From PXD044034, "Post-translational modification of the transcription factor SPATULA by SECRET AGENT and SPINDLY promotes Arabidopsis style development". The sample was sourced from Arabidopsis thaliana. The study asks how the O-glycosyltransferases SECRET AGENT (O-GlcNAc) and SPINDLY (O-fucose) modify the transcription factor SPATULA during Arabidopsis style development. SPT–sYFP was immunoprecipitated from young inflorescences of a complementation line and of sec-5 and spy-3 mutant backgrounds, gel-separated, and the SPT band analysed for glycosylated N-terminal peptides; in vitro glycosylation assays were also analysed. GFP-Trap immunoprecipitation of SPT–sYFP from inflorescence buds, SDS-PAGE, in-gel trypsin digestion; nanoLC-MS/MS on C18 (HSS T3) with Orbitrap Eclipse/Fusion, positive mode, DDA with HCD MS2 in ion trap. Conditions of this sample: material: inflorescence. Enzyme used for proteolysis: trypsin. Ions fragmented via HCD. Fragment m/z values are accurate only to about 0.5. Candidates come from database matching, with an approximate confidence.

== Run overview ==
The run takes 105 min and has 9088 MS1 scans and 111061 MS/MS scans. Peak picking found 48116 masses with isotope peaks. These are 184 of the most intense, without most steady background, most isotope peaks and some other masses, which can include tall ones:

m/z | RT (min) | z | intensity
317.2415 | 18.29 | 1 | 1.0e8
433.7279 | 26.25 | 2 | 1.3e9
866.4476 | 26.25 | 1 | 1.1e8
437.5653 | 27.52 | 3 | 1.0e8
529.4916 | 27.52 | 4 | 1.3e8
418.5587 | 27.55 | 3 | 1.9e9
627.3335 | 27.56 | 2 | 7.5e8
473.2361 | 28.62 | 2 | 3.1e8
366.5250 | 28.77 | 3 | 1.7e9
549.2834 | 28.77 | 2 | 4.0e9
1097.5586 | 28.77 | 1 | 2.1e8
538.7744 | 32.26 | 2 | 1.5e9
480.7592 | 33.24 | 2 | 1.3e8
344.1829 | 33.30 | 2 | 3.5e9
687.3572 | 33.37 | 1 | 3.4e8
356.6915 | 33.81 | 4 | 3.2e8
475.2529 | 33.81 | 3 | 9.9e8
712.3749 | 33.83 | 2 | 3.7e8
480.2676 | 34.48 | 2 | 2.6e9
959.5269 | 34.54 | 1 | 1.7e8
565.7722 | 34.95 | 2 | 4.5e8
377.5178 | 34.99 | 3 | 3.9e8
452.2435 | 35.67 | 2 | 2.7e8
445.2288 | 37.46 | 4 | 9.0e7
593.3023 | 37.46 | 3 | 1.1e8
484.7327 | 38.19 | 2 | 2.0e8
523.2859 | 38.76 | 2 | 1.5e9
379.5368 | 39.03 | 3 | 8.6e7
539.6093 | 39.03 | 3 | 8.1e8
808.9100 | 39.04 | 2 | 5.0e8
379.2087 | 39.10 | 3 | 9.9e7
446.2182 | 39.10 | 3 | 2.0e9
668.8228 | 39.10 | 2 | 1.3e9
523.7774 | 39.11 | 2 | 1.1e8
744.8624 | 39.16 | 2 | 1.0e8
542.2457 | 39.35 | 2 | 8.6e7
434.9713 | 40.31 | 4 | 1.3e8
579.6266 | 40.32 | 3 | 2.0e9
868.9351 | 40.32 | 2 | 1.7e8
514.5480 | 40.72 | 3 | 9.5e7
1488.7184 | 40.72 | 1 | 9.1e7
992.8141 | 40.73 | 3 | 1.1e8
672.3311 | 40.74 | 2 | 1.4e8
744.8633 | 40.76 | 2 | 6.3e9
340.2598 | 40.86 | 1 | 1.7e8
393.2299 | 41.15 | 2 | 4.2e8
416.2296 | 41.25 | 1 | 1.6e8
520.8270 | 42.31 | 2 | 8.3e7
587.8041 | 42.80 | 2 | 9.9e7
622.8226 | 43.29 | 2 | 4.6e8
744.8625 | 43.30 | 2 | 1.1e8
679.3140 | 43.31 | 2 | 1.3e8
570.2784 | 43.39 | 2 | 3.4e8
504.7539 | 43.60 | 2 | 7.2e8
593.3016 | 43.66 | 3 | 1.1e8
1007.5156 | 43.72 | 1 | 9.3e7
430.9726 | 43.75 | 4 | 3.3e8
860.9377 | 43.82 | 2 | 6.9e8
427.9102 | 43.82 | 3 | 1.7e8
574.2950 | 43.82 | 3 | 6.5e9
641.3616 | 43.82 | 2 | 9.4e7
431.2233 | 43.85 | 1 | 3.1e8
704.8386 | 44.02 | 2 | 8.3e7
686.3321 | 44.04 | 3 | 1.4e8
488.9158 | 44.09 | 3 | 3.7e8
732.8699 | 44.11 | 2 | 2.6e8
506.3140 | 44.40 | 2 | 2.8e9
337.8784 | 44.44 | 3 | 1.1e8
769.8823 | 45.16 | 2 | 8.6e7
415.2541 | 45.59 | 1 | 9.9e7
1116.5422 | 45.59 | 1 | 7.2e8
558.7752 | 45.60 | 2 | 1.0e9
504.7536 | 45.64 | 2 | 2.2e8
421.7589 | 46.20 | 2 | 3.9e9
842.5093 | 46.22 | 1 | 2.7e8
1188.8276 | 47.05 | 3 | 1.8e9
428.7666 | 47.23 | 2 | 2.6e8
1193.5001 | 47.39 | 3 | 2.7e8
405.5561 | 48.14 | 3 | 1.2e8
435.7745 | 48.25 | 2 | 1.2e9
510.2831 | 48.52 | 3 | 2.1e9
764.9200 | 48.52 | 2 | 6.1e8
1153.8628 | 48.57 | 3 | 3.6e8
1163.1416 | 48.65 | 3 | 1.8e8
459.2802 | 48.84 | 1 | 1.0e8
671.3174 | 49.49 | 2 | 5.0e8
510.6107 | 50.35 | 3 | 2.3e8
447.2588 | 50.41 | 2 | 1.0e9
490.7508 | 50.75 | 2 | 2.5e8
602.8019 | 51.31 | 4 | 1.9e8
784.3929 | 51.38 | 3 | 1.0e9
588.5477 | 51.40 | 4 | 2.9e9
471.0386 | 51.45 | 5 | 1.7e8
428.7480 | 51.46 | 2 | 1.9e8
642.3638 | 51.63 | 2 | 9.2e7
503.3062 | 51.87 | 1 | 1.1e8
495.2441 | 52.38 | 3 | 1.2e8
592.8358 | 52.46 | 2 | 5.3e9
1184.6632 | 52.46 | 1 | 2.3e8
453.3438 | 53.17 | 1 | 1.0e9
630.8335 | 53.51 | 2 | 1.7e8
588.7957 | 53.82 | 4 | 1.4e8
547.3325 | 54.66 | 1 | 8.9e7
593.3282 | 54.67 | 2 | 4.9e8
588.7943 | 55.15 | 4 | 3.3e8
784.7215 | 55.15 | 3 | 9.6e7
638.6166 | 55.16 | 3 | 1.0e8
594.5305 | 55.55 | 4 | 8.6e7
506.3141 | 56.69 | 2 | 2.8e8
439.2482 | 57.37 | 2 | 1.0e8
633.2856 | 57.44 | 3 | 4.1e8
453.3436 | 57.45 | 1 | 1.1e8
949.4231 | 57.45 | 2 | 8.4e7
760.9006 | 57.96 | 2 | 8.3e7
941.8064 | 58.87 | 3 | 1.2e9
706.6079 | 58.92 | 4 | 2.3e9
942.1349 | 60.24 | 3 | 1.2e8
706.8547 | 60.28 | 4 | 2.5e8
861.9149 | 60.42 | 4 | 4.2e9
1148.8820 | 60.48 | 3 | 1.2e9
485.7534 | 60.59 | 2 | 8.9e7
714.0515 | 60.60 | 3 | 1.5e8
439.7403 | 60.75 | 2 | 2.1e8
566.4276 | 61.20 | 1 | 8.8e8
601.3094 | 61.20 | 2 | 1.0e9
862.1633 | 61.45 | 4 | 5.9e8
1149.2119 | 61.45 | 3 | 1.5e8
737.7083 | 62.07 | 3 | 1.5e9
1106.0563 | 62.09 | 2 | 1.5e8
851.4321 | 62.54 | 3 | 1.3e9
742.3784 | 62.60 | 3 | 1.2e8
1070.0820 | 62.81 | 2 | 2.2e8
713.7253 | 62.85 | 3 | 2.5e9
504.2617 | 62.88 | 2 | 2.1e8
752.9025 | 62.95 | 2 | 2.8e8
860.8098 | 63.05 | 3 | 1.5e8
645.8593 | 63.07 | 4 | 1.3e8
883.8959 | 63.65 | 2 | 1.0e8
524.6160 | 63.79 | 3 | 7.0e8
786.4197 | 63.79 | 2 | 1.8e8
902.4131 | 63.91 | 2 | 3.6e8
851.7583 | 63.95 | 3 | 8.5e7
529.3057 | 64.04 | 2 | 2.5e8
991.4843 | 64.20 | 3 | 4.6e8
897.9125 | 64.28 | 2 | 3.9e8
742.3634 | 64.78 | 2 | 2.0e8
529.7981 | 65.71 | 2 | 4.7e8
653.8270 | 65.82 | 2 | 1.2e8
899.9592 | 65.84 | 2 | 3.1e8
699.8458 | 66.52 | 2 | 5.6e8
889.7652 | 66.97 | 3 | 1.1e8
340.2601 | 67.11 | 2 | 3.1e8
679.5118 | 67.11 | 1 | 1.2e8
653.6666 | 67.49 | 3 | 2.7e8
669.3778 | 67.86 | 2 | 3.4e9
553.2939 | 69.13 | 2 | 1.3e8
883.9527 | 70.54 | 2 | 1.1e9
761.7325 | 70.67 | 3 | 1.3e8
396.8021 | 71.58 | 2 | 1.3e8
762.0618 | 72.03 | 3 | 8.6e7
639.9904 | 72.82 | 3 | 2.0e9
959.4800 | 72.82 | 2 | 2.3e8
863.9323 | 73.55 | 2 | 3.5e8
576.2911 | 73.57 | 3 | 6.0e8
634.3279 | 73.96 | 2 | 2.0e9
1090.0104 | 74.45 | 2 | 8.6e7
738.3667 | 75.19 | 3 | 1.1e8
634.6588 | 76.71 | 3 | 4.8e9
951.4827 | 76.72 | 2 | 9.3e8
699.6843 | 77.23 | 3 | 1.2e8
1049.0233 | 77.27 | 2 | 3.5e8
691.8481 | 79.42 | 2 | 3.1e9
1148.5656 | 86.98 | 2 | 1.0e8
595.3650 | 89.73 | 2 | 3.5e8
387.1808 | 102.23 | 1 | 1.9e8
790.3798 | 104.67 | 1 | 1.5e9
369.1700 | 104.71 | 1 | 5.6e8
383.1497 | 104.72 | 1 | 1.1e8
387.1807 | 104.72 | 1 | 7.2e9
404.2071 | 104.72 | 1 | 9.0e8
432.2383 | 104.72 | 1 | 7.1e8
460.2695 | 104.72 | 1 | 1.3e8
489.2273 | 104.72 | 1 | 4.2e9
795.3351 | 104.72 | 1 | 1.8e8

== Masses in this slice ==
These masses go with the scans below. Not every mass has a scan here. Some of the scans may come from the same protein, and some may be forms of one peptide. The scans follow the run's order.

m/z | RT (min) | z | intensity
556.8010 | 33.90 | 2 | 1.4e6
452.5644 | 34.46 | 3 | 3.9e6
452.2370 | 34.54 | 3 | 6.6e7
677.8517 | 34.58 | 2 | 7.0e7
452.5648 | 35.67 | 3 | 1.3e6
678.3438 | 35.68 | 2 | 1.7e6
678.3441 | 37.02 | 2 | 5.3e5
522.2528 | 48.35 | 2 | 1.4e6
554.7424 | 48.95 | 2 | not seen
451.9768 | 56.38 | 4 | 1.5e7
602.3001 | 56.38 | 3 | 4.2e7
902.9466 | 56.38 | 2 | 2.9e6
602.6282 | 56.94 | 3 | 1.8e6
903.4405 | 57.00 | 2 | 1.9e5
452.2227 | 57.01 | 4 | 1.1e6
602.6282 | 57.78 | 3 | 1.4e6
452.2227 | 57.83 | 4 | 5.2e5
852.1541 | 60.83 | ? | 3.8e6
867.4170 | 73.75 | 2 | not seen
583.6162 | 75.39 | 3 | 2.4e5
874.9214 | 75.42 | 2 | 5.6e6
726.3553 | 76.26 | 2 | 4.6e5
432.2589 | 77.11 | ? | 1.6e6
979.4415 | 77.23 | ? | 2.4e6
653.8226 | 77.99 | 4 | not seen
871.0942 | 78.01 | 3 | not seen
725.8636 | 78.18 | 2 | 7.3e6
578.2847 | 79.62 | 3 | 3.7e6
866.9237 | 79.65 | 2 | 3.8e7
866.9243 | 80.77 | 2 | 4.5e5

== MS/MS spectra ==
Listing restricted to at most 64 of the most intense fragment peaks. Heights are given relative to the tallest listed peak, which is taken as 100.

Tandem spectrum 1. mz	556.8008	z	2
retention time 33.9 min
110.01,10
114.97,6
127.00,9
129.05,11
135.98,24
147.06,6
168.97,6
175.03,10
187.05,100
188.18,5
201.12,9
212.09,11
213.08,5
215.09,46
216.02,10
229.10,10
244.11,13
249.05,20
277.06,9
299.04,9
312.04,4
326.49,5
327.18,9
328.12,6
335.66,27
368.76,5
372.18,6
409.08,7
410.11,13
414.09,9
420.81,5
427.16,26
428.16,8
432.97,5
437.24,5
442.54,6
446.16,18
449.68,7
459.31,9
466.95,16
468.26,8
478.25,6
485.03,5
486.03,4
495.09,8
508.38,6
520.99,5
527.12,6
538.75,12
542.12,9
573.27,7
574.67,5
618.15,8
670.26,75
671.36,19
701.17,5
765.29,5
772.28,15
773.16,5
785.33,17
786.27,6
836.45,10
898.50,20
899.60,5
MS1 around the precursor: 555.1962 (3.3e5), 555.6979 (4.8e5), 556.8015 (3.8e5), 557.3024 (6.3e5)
Peptide: DVLDPNSKPK
Chance of being right: 99%
Protein: Probable UDP-N-acetylglucosamine--peptide N-acetylglucosaminyltransferase SEC (SEC, Q9M8Y0)
Fragment annotation:
129.05	y1-H2O
147.06	y1
187.05	a2
215.09	b2
244.11	y2
328.12	b3
335.66	y6++
372.18	y3
449.68	y8++
459.31	y4
573.27	y5
670.26	y6
671.36	y6 isotope
785.33	y7
786.27	y7 isotope
898.50	y8
899.60	y8 isotope

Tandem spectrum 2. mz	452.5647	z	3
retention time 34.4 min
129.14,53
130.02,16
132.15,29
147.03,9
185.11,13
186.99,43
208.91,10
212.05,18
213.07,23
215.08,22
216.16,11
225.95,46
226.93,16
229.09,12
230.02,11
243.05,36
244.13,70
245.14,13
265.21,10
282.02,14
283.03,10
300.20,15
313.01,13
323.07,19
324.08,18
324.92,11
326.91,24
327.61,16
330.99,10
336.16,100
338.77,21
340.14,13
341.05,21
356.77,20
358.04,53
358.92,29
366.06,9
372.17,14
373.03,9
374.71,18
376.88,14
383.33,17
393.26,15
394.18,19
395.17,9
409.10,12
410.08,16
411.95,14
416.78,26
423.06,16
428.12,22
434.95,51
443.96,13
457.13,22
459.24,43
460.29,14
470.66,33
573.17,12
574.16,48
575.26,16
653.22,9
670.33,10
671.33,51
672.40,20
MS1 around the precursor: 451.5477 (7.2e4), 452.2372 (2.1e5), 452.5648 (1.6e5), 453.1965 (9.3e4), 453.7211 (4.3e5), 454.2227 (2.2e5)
Relative to scan 1, the neutral mass is about 243.09 Da heavier. Shared peaks include scan 1's y1, y2, y3 and y4.
Peptide: NQDVLDPN[Deamidated]SKPK
Chance of being right: 95%
Protein: Probable UDP-N-acetylglucosamine--peptide N-acetylglucosaminyltransferase SEC (SEC, Q9M8Y0)
Fragment annotation:
129.14	y1-H2O
147.03	y1
215.08	a2
243.05	b2
244.13	y2
336.16	y6++
341.05	b3-NH3
358.04	b3
372.17	y3
457.13	b4
459.24	y4
460.29	y4 isotope
574.16	y5
575.26	y5 isotope
671.33	y6
672.40	y6 isotope

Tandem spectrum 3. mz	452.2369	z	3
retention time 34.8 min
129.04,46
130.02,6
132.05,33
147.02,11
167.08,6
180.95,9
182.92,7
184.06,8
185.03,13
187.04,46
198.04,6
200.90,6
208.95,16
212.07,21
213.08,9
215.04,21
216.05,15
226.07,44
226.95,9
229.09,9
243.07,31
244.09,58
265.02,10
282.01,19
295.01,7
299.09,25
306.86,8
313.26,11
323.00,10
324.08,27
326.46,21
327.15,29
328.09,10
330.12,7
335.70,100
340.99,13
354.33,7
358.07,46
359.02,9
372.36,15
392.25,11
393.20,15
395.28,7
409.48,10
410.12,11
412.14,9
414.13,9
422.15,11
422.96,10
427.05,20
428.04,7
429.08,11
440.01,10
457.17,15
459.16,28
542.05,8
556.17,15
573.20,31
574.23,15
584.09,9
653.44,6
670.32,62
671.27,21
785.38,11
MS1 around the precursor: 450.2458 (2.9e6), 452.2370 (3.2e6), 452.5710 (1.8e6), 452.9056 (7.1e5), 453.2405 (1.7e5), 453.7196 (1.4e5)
Against scan 2, this peptide measures about 0.98 Da lighter. Recurring here: that scan's b2, b3, b4, y1, y2, y4 and y6++.
Peptide: NQDVLDPNSKPK
Chance of being right: 99%
Protein: Probable UDP-N-acetylglucosamine--peptide N-acetylglucosaminyltransferase SEC (SEC, Q9M8Y0)
Fragment annotation:
129.04	y1-H2O
147.02	y1
187.04	y3++
215.04	a2
226.07	y2-H2O or b2-NH3
243.07	b2
244.09	y2
330.12	a3
335.70	y6++
354.33	y3-H2O
358.07	b3
359.02	b3 isotope
393.20	y7++
457.17	b4
459.16	y4
556.17	b10++ or y5-NH3
573.20	y5
574.23	y5 isotope
670.32	y6
671.27	y6 isotope
785.38	y7

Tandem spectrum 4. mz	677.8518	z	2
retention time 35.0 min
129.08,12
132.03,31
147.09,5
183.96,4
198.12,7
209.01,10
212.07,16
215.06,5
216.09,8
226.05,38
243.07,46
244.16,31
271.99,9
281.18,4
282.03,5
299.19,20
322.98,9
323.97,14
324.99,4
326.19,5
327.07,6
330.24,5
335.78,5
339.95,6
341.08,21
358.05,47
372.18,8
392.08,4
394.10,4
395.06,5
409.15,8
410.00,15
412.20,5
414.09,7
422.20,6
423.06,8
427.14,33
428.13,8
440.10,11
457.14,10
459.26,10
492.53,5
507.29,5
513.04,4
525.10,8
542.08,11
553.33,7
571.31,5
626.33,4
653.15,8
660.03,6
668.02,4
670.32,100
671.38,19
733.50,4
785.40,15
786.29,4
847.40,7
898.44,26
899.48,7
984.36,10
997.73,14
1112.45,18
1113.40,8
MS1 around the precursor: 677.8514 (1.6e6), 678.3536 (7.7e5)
Same neutral mass as scan 3, in a different charge state and at about the same time. The peaks in common include that scan's b3, b4, y1, y2, y4, y6, y6++ and y7.
Peptide: NQDVLDPNSKPK
Chance of being right: 99%
Protein: Probable UDP-N-acetylglucosamine--peptide N-acetylglucosaminyltransferase SEC (SEC, Q9M8Y0)
Fragment annotation:
129.08	y1-H2O
147.09	y1
215.06	a2
226.05	b2-NH3 or y2-H2O
243.07	b2
244.16	y2
330.24	a3
335.78	y6++
341.08	b3-NH3
358.05	b3
372.18	y3
440.10	b4-NH3
457.14	b4
459.26	y4
553.33	b5-NH3
670.32	y6
671.38	y6 isotope
785.40	y7
786.29	y7 isotope
898.44	y8
899.48	y8 isotope
1112.45	y10
1113.40	y10 isotope

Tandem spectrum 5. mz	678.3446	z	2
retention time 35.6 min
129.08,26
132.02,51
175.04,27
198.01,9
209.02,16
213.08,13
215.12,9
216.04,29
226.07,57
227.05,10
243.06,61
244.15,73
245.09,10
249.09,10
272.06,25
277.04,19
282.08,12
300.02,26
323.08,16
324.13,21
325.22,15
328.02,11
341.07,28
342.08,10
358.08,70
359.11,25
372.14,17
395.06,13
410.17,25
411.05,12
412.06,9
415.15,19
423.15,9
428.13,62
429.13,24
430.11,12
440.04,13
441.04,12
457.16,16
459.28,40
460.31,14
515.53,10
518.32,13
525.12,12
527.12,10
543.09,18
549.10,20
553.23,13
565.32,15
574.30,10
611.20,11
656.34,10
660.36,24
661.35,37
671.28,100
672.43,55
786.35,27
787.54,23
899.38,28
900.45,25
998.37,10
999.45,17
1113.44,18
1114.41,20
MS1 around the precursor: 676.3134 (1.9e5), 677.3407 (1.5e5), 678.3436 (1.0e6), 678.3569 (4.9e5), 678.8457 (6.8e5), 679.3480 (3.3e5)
The same neutral mass as scan 2, at another charge. Recurring here: that scan's b2, b3, b4, y2, y3, y4, y5 and y6.
Peptide: NQDVLDPN[Deamidated]SKPK
Chance of being right: 98%
Protein: Probable UDP-N-acetylglucosamine--peptide N-acetylglucosaminyltransferase SEC (SEC, Q9M8Y0)
Fragment annotation:
129.08	y1-H2O
215.12	a2
226.07	y2-H2O or b2-NH3
243.06	b2
244.15	y2
341.07	b3-NH3
358.08	b3
372.14	y3
440.04	b4-NH3
457.16	b4
459.28	y4
460.31	y4 isotope
553.23	b5-NH3
574.30	y5
671.28	y6
672.43	y6 isotope
786.35	y7
899.38	y8
998.37	y9
1113.44	y10

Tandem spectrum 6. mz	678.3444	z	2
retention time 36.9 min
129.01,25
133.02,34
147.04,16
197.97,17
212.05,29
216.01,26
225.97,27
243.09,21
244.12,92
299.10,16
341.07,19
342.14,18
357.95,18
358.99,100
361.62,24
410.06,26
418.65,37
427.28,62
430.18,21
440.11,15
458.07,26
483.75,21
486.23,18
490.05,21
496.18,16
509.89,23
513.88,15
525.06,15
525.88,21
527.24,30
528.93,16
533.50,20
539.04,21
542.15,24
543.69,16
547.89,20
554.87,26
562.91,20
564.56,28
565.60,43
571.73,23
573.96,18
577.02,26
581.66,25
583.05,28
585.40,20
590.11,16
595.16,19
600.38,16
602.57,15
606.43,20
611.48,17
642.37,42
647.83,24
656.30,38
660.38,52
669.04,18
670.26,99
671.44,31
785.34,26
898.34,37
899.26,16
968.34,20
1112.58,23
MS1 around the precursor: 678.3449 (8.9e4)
Compared with scan 4, the neutral mass is about 0.99 Da heavier. The peaks in common include scan 4's y1, y2, y6, y7, y8 and y10.
Peptide: N[Deamidated]QDVLDPNSKPK
Chance of being right: 65%
Lower-ranked matches: NQ[Deamidated]DVLDPNSKPK 30%
The site of the modification is ambiguous.
Protein: Probable UDP-N-acetylglucosamine--peptide N-acetylglucosaminyltransferase SEC (SEC, Q9M8Y0)
Fragment annotation for the leading candidate:
129.01	y1-H2O
147.04	y1
216.01	a2
225.97	b2-H2O
244.12	y2
341.07	b3-H2O
358.99	b3
430.18	a4
440.11	b4-H2O
458.07	b4
670.26	y6
671.44	y6 isotope
785.34	y7
898.34	y8
899.26	y8 isotope
1112.58	y10

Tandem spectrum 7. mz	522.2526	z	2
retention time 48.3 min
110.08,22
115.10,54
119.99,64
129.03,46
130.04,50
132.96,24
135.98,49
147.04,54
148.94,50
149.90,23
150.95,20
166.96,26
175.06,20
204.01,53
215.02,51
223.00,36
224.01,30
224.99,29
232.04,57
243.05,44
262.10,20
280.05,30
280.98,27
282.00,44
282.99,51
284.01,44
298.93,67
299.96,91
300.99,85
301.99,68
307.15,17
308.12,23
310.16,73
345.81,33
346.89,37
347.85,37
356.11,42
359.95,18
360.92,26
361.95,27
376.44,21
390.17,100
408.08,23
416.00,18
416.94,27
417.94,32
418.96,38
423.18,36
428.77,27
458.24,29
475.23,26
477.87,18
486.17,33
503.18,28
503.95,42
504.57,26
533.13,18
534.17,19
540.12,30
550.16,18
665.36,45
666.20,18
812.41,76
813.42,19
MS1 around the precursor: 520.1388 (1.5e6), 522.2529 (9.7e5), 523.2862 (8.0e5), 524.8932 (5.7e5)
Peptide: AC[Carbamidomethyl]FNQLYK
Chance of being right: 99%
Protein: Probable UDP-N-acetylglucosamine--peptide N-acetylglucosaminyltransferase SEC (SEC, Q9M8Y0)
Fragment annotation:
119.99	immonium F
135.98	immonium Y
147.04	y1
204.01	a2
232.04	b2
310.16	y2
423.18	y3
475.23	b4-H2O
665.36	y5
666.20	y5 isotope
812.41	y6
813.42	y6 isotope

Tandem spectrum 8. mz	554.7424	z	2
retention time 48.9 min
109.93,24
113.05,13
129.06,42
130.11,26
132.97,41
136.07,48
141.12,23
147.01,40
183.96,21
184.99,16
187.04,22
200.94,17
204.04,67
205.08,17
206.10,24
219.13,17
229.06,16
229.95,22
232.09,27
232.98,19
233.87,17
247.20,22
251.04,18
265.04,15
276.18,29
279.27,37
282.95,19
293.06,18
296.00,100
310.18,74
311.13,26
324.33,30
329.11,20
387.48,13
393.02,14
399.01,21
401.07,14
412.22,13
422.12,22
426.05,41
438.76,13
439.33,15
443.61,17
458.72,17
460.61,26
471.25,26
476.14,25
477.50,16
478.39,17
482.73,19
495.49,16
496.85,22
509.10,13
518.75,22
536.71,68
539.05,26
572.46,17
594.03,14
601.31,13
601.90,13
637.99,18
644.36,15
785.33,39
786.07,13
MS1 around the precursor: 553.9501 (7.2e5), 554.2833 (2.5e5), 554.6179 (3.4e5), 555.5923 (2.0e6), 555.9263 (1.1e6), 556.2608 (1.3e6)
Peptide: C[Carbamidomethyl]YFVNDYK
Chance of being right: 95%
Protein: Probable UDP-N-acetylglucosamine--peptide N-acetylglucosaminyltransferase SEC (SEC, Q9M8Y0)
Fragment annotation:
129.06	y1-H2O
132.97	a1
136.07	immonium Y
147.01	y1
296.00	a2
310.18	y2
471.25	b3
539.05	y4
785.33	y6

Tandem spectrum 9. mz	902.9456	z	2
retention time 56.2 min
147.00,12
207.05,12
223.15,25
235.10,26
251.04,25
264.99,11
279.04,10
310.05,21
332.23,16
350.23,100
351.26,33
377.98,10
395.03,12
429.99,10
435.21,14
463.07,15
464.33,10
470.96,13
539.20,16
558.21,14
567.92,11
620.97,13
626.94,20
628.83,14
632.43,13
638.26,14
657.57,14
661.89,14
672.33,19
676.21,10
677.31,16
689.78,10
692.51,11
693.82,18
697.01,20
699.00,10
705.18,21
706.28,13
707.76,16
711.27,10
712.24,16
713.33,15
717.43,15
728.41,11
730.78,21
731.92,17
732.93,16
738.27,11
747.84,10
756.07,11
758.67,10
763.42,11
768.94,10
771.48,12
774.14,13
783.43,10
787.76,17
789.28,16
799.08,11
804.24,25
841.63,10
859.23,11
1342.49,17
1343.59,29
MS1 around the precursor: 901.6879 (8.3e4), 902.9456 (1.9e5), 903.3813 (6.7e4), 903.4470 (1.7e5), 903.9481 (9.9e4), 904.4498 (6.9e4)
Compared with scan 8, the neutral mass is about 696.41 Da heavier. Recurring here: that scan's y1, y2 and y4.
Peptide: LVHLPHC[Carbamidomethyl]YFVNDYK
Chance of being right: 99%
Protein: Probable UDP-N-acetylglucosamine--peptide N-acetylglucosaminyltransferase SEC (SEC, Q9M8Y0)
Fragment annotation:
147.00	y1
310.05	y2
332.23	b3-H2O
350.23	b3
351.26	b3 isotope
435.21	a4
463.07	b4
539.20	y4
638.26	y5
728.41	y11++
1342.49	y10

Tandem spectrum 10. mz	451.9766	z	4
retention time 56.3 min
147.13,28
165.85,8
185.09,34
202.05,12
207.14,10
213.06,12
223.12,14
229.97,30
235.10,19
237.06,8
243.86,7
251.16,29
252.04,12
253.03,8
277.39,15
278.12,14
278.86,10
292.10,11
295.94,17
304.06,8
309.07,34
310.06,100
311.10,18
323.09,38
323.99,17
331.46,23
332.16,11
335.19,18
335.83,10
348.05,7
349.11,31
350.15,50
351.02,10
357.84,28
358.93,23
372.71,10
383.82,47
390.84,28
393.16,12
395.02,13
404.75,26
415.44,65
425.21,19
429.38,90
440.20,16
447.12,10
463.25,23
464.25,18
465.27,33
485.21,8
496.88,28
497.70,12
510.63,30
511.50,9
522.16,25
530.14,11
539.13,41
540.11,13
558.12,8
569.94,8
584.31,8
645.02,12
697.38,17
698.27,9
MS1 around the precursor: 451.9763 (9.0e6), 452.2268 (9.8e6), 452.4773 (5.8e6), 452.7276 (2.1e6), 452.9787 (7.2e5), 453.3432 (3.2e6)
The same neutral mass as scan 9, in a different charge state and at about the same time. Shared peaks include that scan's b3, b4, y1, y2 and y4.
Peptide: LVHLPHC[Carbamidomethyl]YFVNDYK
Chance of being right: 99%
Protein: Probable UDP-N-acetylglucosamine--peptide N-acetylglucosaminyltransferase SEC (SEC, Q9M8Y0)
Fragment annotation:
147.13	y1
185.09	a2
213.06	b2
310.06	y2
332.16	b3-H2O
349.11	b6++
350.15	b3
351.02	b3 isotope
425.21	y3
429.38	b7++
463.25	b4
510.63	b8++
539.13	y4
540.11	y4 isotope
584.31	b9++
697.38	b6
698.27	b6 isotope

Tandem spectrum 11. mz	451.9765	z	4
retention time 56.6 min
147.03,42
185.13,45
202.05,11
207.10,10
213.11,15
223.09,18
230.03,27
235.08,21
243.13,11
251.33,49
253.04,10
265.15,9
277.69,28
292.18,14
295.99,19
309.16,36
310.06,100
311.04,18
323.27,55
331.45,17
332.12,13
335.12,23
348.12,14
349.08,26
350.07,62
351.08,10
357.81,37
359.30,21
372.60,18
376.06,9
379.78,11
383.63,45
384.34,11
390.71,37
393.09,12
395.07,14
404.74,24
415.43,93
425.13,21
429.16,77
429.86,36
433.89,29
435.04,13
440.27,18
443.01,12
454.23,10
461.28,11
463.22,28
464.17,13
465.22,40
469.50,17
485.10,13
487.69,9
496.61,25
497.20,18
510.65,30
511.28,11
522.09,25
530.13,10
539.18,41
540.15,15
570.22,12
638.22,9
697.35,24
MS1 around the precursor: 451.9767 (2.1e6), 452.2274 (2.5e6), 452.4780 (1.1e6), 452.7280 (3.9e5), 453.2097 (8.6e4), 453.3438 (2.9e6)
The same neutral mass as scan 9, in a different charge state and at about the same time. Recurring here: scan 9's b3, b4, y1, y2, y4 and y5.
Peptide: LVHLPHC[Carbamidomethyl]YFVNDYK
Chance of being right: 99%
Protein: Probable UDP-N-acetylglucosamine--peptide N-acetylglucosaminyltransferase SEC (SEC, Q9M8Y0)
Fragment annotation:
147.03	y1
185.13	a2
213.11	b2
310.06	y2
332.12	b3-H2O
350.07	b3
351.08	b3 isotope
425.13	y3
429.16	b7++
463.22	b4
510.65	b8++
539.18	y4
540.15	y4 isotope
638.22	y5
697.35	b6

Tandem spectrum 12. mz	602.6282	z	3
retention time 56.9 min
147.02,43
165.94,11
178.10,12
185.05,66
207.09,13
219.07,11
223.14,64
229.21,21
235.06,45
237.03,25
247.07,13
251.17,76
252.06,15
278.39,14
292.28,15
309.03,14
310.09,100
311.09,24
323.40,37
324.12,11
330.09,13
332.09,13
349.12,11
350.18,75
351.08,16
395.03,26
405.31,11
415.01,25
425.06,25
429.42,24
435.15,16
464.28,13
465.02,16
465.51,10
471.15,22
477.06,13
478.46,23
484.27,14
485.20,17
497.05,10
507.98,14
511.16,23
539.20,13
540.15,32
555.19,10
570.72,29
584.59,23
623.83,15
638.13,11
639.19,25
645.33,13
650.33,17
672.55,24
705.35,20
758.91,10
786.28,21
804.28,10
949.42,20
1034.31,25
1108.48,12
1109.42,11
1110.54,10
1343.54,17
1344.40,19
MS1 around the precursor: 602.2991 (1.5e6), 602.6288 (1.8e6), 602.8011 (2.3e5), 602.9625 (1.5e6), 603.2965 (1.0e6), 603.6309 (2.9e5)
Compared with scan 10, this peptide measures about 0.99 Da heavier. The peaks in common include that scan's b3, b6++, b7++, y1, y2 and y3.
Peptide: LVHLPHC[Carbamidomethyl]YFVN[Deamidated]DYK
Chance of being right: 95%
Protein: Probable UDP-N-acetylglucosamine--peptide N-acetylglucosaminyltransferase SEC (SEC, Q9M8Y0)
Fragment annotation:
147.02	y1
185.05	a2
310.09	y2
332.09	b3-H2O
349.12	b6++
350.18	b3
351.08	b3 isotope
425.06	y3
429.42	b7++
511.16	b8++
540.15	y4
555.19	y8++
623.83	y9++
639.19	y5
672.55	y10++
786.28	y6
949.42	y7
1343.54	y10

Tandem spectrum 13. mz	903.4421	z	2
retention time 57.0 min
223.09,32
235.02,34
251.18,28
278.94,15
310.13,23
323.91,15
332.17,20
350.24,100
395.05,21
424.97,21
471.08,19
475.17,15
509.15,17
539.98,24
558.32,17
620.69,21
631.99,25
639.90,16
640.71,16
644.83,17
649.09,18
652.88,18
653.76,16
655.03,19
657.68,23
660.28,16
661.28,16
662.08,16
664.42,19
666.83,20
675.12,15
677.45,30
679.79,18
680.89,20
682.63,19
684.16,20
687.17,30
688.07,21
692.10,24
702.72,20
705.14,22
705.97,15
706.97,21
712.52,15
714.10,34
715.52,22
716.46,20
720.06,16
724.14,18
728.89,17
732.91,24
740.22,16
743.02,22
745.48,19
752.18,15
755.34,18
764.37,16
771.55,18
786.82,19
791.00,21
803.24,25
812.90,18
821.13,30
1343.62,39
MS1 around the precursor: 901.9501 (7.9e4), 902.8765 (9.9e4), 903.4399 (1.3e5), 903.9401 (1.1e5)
Same neutral mass as scan 12, in a different charge state and at about the same time. The peaks in common include scan 12's b3, y2, y3, y4 and y10.
Peptide: LVHLPHC[Carbamidomethyl]YFVN[Deamidated]DYK
Chance of being right: 90%
Protein: Probable UDP-N-acetylglucosamine--peptide N-acetylglucosaminyltransferase SEC (SEC, Q9M8Y0)
Fragment annotation:
310.13	y2
332.17	b3-H2O
350.24	b3
424.97	y3
475.17	y7++
539.98	y4
728.89	y11++
1343.62	y10

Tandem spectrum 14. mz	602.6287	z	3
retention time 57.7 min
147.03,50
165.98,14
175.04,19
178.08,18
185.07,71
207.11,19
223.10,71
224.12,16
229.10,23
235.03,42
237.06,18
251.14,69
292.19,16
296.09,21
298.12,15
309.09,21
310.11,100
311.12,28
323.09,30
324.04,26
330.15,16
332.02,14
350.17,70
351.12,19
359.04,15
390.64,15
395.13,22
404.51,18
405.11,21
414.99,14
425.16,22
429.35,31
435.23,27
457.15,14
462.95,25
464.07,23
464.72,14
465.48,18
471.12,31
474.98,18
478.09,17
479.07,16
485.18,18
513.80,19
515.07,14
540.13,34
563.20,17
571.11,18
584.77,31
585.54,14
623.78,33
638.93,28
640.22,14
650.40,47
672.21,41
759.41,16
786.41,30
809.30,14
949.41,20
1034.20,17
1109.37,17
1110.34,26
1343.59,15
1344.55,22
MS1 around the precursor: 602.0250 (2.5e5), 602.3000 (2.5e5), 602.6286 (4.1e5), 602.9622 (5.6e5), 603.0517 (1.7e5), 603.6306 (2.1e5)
The same precursor as scan 12. Recurring here: that scan's y2, y3, y4, y6, y7, y9++, y10 and y10++.
Peptide: LVHLPHC[Carbamidomethyl]YFVN[Deamidated]DYK
Chance of being right: 99%
Protein: Probable UDP-N-acetylglucosamine--peptide N-acetylglucosaminyltransferase SEC (SEC, Q9M8Y0)
Fragment annotation:
147.03	y1
185.07	a2
292.19	y2-H2O
310.11	y2
350.17	b3
351.12	b3 isotope
425.16	y3
429.35	b7++
435.23	a4
540.13	y4
584.77	b9++
623.78	y9++
672.21	y10++
786.41	y6
949.41	y7
1109.37	y8
1343.59	y10

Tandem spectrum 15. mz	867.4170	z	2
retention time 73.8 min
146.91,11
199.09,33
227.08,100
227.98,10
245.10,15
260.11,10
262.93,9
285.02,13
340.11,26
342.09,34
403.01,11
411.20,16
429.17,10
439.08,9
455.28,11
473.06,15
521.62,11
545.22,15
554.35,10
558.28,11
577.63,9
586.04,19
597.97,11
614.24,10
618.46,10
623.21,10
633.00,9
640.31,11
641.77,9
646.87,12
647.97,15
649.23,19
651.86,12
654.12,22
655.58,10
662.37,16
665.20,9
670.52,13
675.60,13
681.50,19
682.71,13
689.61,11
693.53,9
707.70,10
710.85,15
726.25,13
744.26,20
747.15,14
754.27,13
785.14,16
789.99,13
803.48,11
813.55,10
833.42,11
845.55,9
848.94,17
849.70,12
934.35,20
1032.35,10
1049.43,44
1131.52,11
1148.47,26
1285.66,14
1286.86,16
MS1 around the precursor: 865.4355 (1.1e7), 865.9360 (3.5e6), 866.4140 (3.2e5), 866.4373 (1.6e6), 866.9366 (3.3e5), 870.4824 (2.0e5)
Peptide: MDPEIVN[Deamidated]TWC[Carbamidomethyl]NILK
Chance of being right: 95%
Protein: Probable UDP-N-acetylglucosamine--peptide N-acetylglucosaminyltransferase SEC (SEC, Q9M8Y0)
Fragment annotation:
146.91	y1
260.11	y2
473.06	b4
586.04	b5
744.26	y12++
833.42	y6
934.35	y7
1032.35	y8-NH3
1049.43	y8
1148.47	y9

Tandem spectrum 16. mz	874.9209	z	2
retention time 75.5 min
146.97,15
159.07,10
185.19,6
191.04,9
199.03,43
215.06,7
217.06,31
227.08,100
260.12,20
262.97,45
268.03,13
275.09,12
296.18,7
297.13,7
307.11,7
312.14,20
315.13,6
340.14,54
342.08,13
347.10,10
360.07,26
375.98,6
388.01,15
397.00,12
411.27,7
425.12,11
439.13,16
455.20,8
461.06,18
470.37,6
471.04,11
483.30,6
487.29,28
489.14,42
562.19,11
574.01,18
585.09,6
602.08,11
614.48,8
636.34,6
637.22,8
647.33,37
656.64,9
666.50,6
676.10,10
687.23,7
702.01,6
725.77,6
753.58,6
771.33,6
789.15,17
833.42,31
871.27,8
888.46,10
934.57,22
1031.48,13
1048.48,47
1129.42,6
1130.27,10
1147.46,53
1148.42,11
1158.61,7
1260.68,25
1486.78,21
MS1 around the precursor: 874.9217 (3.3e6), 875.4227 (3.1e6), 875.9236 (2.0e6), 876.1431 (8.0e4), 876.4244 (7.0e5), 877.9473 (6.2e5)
Against scan 15, the neutral mass is about 15.01 Da heavier. Recurring here: that scan's y1, y2, y6 and y7.
Peptide: M[Oxidation]DPEIVNTWC[Carbamidomethyl]NILK
Chance of being right: 99%
Protein: Probable UDP-N-acetylglucosamine--peptide N-acetylglucosaminyltransferase SEC (SEC, Q9M8Y0)
Fragment annotation:
146.97	y1
159.07	immonium W
260.12	y2
262.97	b2
342.08	b3-H2O
360.07	b3
461.06	a4
470.37	y4-NH3
471.04	b4-H2O
487.29	y4
489.14	b4
602.08	b5
647.33	y5
833.42	y6
934.57	y7
1031.48	y8-NH3
1048.48	y8
1129.42	y9-H2O
1147.46	y9
1148.42	y9 isotope
1260.68	y10
1486.78	y12

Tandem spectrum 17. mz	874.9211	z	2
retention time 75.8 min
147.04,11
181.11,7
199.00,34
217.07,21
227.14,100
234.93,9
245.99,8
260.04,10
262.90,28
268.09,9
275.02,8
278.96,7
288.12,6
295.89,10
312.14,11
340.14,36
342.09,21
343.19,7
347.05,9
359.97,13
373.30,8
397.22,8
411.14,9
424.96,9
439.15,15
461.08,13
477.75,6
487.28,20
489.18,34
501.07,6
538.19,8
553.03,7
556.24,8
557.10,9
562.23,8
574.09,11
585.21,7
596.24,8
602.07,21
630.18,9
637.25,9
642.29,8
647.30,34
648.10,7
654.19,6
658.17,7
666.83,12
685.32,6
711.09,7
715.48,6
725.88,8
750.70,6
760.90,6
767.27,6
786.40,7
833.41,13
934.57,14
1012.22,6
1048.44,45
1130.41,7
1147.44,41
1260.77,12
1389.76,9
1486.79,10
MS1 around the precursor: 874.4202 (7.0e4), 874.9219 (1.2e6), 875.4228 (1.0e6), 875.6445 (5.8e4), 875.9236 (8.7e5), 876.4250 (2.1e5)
Same precursor as scan 16 and at about the same time. Recurring here: scan 16's y4, y5, y6, y7, y8, y9, y10 and y12.
Peptide: M[Oxidation]DPEIVNTWC[Carbamidomethyl]NILK
Chance of being right: 99%
Protein: Probable UDP-N-acetylglucosamine--peptide N-acetylglucosaminyltransferase SEC (SEC, Q9M8Y0)
Fragment annotation:
147.04	y1
234.93	a2
245.99	b2-NH3
260.04	y2
262.90	b2
342.09	b3-H2O
359.97	b3
373.30	y3
461.08	a4
487.28	y4
489.18	b4
574.09	a5 or y9++
585.21	b5-NH3
602.07	b5
630.18	y5-NH3
647.30	y5
833.41	y6
934.57	y7
1048.44	y8
1130.41	y9-NH3
1147.44	y9
1260.77	y10
1389.76	y11
1486.79	y12

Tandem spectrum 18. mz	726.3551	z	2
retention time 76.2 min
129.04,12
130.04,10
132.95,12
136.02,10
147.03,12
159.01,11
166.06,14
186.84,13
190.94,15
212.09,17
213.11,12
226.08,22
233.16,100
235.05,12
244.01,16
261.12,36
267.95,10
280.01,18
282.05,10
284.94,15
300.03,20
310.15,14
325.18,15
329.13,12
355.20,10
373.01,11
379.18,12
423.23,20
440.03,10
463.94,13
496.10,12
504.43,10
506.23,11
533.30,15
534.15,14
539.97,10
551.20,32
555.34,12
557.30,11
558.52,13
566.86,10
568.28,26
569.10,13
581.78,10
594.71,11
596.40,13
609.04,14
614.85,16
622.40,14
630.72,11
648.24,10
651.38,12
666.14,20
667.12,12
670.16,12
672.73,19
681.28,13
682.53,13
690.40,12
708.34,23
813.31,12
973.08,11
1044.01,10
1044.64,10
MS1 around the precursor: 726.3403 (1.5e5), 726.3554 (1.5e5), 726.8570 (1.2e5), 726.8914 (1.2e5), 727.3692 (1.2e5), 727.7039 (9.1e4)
Relative to scan 7, the neutral mass is about 408.20 Da heavier. Recurring here: that scan's y1, y2 and y3.
Peptide: FIFAC[Carbamidomethyl]FN[Deamidated]QLYK
Chance of being right: 95%
Protein: Probable UDP-N-acetylglucosamine--peptide N-acetylglucosaminyltransferase SEC (SEC, Q9M8Y0)
Fragment annotation:
129.04	y1-H2O
136.02	immonium Y
147.03	y1
233.16	a2
261.12	b2
310.15	y2
423.23	y3
533.30	y4-H2O
551.20	y4
596.40	y9++
813.31	y6

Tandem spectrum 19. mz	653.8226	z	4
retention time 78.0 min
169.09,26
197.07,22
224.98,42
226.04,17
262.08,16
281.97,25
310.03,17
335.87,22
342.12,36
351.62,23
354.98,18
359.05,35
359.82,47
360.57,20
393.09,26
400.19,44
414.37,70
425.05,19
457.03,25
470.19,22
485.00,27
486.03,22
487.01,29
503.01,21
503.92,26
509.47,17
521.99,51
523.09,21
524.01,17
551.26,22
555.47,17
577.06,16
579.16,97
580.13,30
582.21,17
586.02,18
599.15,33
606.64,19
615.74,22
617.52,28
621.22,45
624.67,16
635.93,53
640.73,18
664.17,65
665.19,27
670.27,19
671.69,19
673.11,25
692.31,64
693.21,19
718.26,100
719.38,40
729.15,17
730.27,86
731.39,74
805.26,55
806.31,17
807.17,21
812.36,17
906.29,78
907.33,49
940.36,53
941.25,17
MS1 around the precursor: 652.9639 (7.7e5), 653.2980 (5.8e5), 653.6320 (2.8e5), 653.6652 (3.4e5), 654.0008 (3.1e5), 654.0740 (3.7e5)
Peptide: RSDYGLPEDKFIFAC[Carbamidomethyl]FNQLYK selected as M+1
Chance of being right: 99%
Protein: Probable UDP-N-acetylglucosamine--peptide N-acetylglucosaminyltransferase SEC (SEC, Q9M8Y0)
Fragment annotation:
310.03	y2
359.05	b3
551.26	y4
579.16	b5
580.13	b5 isotope
640.73	y15+++
692.31	b6
693.21	b6 isotope
730.27	b18+++
812.36	y6

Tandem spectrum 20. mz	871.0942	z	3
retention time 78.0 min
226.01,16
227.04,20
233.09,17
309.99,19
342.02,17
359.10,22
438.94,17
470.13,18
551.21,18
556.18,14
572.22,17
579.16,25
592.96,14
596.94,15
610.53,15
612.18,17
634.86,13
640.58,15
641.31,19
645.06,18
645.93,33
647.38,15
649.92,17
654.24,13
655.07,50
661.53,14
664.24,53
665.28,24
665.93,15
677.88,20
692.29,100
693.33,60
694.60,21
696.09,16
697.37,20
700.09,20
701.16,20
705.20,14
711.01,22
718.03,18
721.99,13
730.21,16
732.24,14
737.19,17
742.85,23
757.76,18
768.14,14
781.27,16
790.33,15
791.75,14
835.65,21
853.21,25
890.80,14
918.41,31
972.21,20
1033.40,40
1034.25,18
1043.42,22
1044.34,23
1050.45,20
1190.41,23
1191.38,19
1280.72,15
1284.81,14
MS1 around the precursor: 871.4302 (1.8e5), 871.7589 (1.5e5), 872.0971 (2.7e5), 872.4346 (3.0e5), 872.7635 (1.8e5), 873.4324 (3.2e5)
Peptide: RSDYGLPEDKFIFAC[Carbamidomethyl]FNQLYK
Chance of being right: 99%
Protein: Probable UDP-N-acetylglucosamine--peptide N-acetylglucosaminyltransferase SEC (SEC, Q9M8Y0)
Fragment annotation:
227.04	b2-NH3
309.99	y2
359.10	b3
551.21	y4
572.22	b10-H2O++
579.16	b5
645.93	b11-H2O++
655.07	b11++
664.24	a6
665.28	y5
692.29	b6
790.33	y12++ or y19+++
918.41	b8
1033.40	b9
1034.25	b9 isotope
1043.42	y8
1190.41	y9
1191.38	y9 isotope

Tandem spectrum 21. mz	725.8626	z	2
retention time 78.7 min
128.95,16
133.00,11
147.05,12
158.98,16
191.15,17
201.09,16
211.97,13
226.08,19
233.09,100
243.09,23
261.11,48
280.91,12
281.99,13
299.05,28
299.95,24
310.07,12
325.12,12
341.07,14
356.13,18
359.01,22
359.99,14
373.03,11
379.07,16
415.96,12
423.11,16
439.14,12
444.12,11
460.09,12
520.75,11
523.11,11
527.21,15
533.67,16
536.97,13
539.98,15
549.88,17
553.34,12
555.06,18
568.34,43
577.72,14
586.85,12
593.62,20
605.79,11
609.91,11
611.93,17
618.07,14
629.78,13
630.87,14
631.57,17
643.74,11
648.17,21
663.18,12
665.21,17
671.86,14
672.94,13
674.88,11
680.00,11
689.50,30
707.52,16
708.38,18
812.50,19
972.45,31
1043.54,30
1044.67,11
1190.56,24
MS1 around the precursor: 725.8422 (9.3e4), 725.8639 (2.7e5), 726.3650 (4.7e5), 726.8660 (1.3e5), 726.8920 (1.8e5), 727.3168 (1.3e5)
Relative to scan 18, the neutral mass is about 0.98 Da lighter. The peaks in common include that scan's b2, y1, y2 and y3.
Peptide: FIFAC[Carbamidomethyl]FNQLYK
Chance of being right: 99%
Protein: Probable UDP-N-acetylglucosamine--peptide N-acetylglucosaminyltransferase SEC (SEC, Q9M8Y0)
Fragment annotation:
147.05	y1
233.09	a2
243.09	b2-H2O
261.11	b2
310.07	y2
423.11	y3
665.21	y5
812.50	y6
972.45	y7
1043.54	y8
1044.67	y8 isotope
1190.56	y9

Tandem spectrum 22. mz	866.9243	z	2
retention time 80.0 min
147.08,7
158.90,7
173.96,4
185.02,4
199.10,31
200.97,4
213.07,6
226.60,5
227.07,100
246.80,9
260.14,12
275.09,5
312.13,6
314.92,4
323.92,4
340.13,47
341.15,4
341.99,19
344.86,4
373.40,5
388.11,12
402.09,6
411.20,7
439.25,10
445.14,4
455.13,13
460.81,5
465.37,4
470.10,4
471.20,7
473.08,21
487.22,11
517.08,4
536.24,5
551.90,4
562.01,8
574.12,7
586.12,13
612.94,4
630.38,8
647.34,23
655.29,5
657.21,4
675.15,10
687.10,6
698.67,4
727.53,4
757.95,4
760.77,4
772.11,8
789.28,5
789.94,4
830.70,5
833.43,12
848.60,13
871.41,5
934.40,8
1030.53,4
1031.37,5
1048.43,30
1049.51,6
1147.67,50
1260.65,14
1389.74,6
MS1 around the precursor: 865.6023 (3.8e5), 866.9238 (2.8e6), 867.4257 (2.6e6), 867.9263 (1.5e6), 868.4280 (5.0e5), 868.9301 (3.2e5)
Relative to scan 15, this peptide measures about 0.99 Da lighter. The peaks in common include scan 15's b4, b5, y1, y2, y6 and y7.
Peptide: MDPEIVNTWC[Carbamidomethyl]NILK
Chance of being right: 99%
Protein: Probable UDP-N-acetylglucosamine--peptide N-acetylglucosaminyltransferase SEC (SEC, Q9M8Y0)
Fragment annotation:
147.08	y1
158.90	immonium W
246.80	b2
260.14	y2
445.14	a4
455.13	b4-H2O
473.08	b4
487.22	y4
586.12	b5
630.38	y5-NH3
647.34	y5
657.21	a6
833.43	y6
934.40	y7
1030.53	y8-H2O
1031.37	y8-NH3
1048.43	y8
1049.51	y8 isotope
1147.67	y9
1260.65	y10
1389.74	y11

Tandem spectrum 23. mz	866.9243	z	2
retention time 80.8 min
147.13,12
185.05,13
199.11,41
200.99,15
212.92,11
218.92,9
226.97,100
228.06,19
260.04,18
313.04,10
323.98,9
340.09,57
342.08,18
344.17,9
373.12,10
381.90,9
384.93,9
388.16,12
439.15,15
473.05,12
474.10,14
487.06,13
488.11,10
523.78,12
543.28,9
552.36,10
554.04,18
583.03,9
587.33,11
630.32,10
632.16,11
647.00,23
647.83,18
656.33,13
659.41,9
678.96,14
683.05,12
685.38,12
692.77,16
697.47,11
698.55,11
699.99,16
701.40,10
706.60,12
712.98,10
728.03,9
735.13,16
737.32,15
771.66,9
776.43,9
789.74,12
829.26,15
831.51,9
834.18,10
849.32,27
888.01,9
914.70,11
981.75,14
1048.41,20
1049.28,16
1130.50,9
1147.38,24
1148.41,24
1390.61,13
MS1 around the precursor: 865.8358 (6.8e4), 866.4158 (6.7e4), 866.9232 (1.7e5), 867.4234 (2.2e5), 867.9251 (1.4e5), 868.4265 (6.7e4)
Same precursor as scan 22. Recurring here: scan 22's b4, y1, y2, y4, y5, y8 and y9.
Peptide: MDPEIVNTWC[Carbamidomethyl]NILK
Chance of being right: 90%
Protein: Probable UDP-N-acetylglucosamine--peptide N-acetylglucosaminyltransferase SEC (SEC, Q9M8Y0)
Fragment annotation:
147.13	y1
218.92	a2
260.04	y2
344.17	b3
373.12	y3
473.05	b4
487.06	y4
647.00	y5
685.38	b6
1048.41	y8
1049.28	y8 isotope
1130.50	y9-NH3
1147.38	y9

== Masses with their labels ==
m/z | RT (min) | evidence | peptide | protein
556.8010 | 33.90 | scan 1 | DVLDPNSKPK | SEC
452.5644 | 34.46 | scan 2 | NQDVLDPN[Deamidated]SKPK | SEC
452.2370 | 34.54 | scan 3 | NQDVLDPNSKPK | SEC
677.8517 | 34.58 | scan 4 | NQDVLDPNSKPK | SEC
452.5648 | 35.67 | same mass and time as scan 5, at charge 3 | NQDVLDPN[Deamidated]SKPK | SEC
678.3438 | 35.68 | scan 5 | NQDVLDPN[Deamidated]SKPK | SEC
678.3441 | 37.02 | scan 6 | N[Deamidated]QDVLDPNSKPK (site uncertain) | SEC
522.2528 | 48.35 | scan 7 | AC[Carbamidomethyl]FNQLYK | SEC
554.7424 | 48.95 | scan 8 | C[Carbamidomethyl]YFVNDYK | SEC
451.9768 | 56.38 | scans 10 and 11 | LVHLPHC[Carbamidomethyl]YFVNDYK | SEC
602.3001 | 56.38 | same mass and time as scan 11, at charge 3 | LVHLPHC[Carbamidomethyl]YFVNDYK | SEC
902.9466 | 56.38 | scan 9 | LVHLPHC[Carbamidomethyl]YFVNDYK | SEC
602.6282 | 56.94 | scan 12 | LVHLPHC[Carbamidomethyl]YFVN[Deamidated]DYK | SEC
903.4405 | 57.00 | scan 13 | LVHLPHC[Carbamidomethyl]YFVN[Deamidated]DYK | SEC
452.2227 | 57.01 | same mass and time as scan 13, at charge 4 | LVHLPHC[Carbamidomethyl]YFVN[Deamidated]DYK | SEC
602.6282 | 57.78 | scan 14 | LVHLPHC[Carbamidomethyl]YFVN[Deamidated]DYK | SEC
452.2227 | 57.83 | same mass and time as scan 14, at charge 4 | LVHLPHC[Carbamidomethyl]YFVN[Deamidated]DYK | SEC
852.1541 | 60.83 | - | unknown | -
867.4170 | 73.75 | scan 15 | MDPEIVN[Deamidated]TWC[Carbamidomethyl]NILK | SEC
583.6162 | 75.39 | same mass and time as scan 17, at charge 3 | M[Oxidation]DPEIVNTWC[Carbamidomethyl]NILK | SEC
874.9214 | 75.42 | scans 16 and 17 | M[Oxidation]DPEIVNTWC[Carbamidomethyl]NILK | SEC
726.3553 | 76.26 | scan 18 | FIFAC[Carbamidomethyl]FN[Deamidated]QLYK | SEC
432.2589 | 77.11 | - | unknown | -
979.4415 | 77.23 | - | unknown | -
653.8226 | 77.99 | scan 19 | RSDYGLPEDKFIFAC[Carbamidomethyl]FNQLYK selected as M+1 | SEC
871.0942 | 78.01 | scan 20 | RSDYGLPEDKFIFAC[Carbamidomethyl]FNQLYK | SEC
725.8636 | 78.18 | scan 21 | FIFAC[Carbamidomethyl]FNQLYK | SEC
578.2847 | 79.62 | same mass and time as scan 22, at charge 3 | MDPEIVNTWC[Carbamidomethyl]NILK | SEC
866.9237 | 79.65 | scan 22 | MDPEIVNTWC[Carbamidomethyl]NILK | SEC
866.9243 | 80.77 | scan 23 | MDPEIVNTWC[Carbamidomethyl]NILK | SEC

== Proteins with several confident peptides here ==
- Scans 1, 2, 3, 4, 5, 6, 7, 8, 9, 10, 11, 12, 13, 14, 15, 16, 17, 18, 19, 20, 21, 22 and 23: 8 peptides of Probable UDP-N-acetylglucosamine--peptide N-acetylglucosaminyltransferase SEC (SEC, Q9M8Y0). These scans cover residues 731-744 and 747-793 of its 977 residues.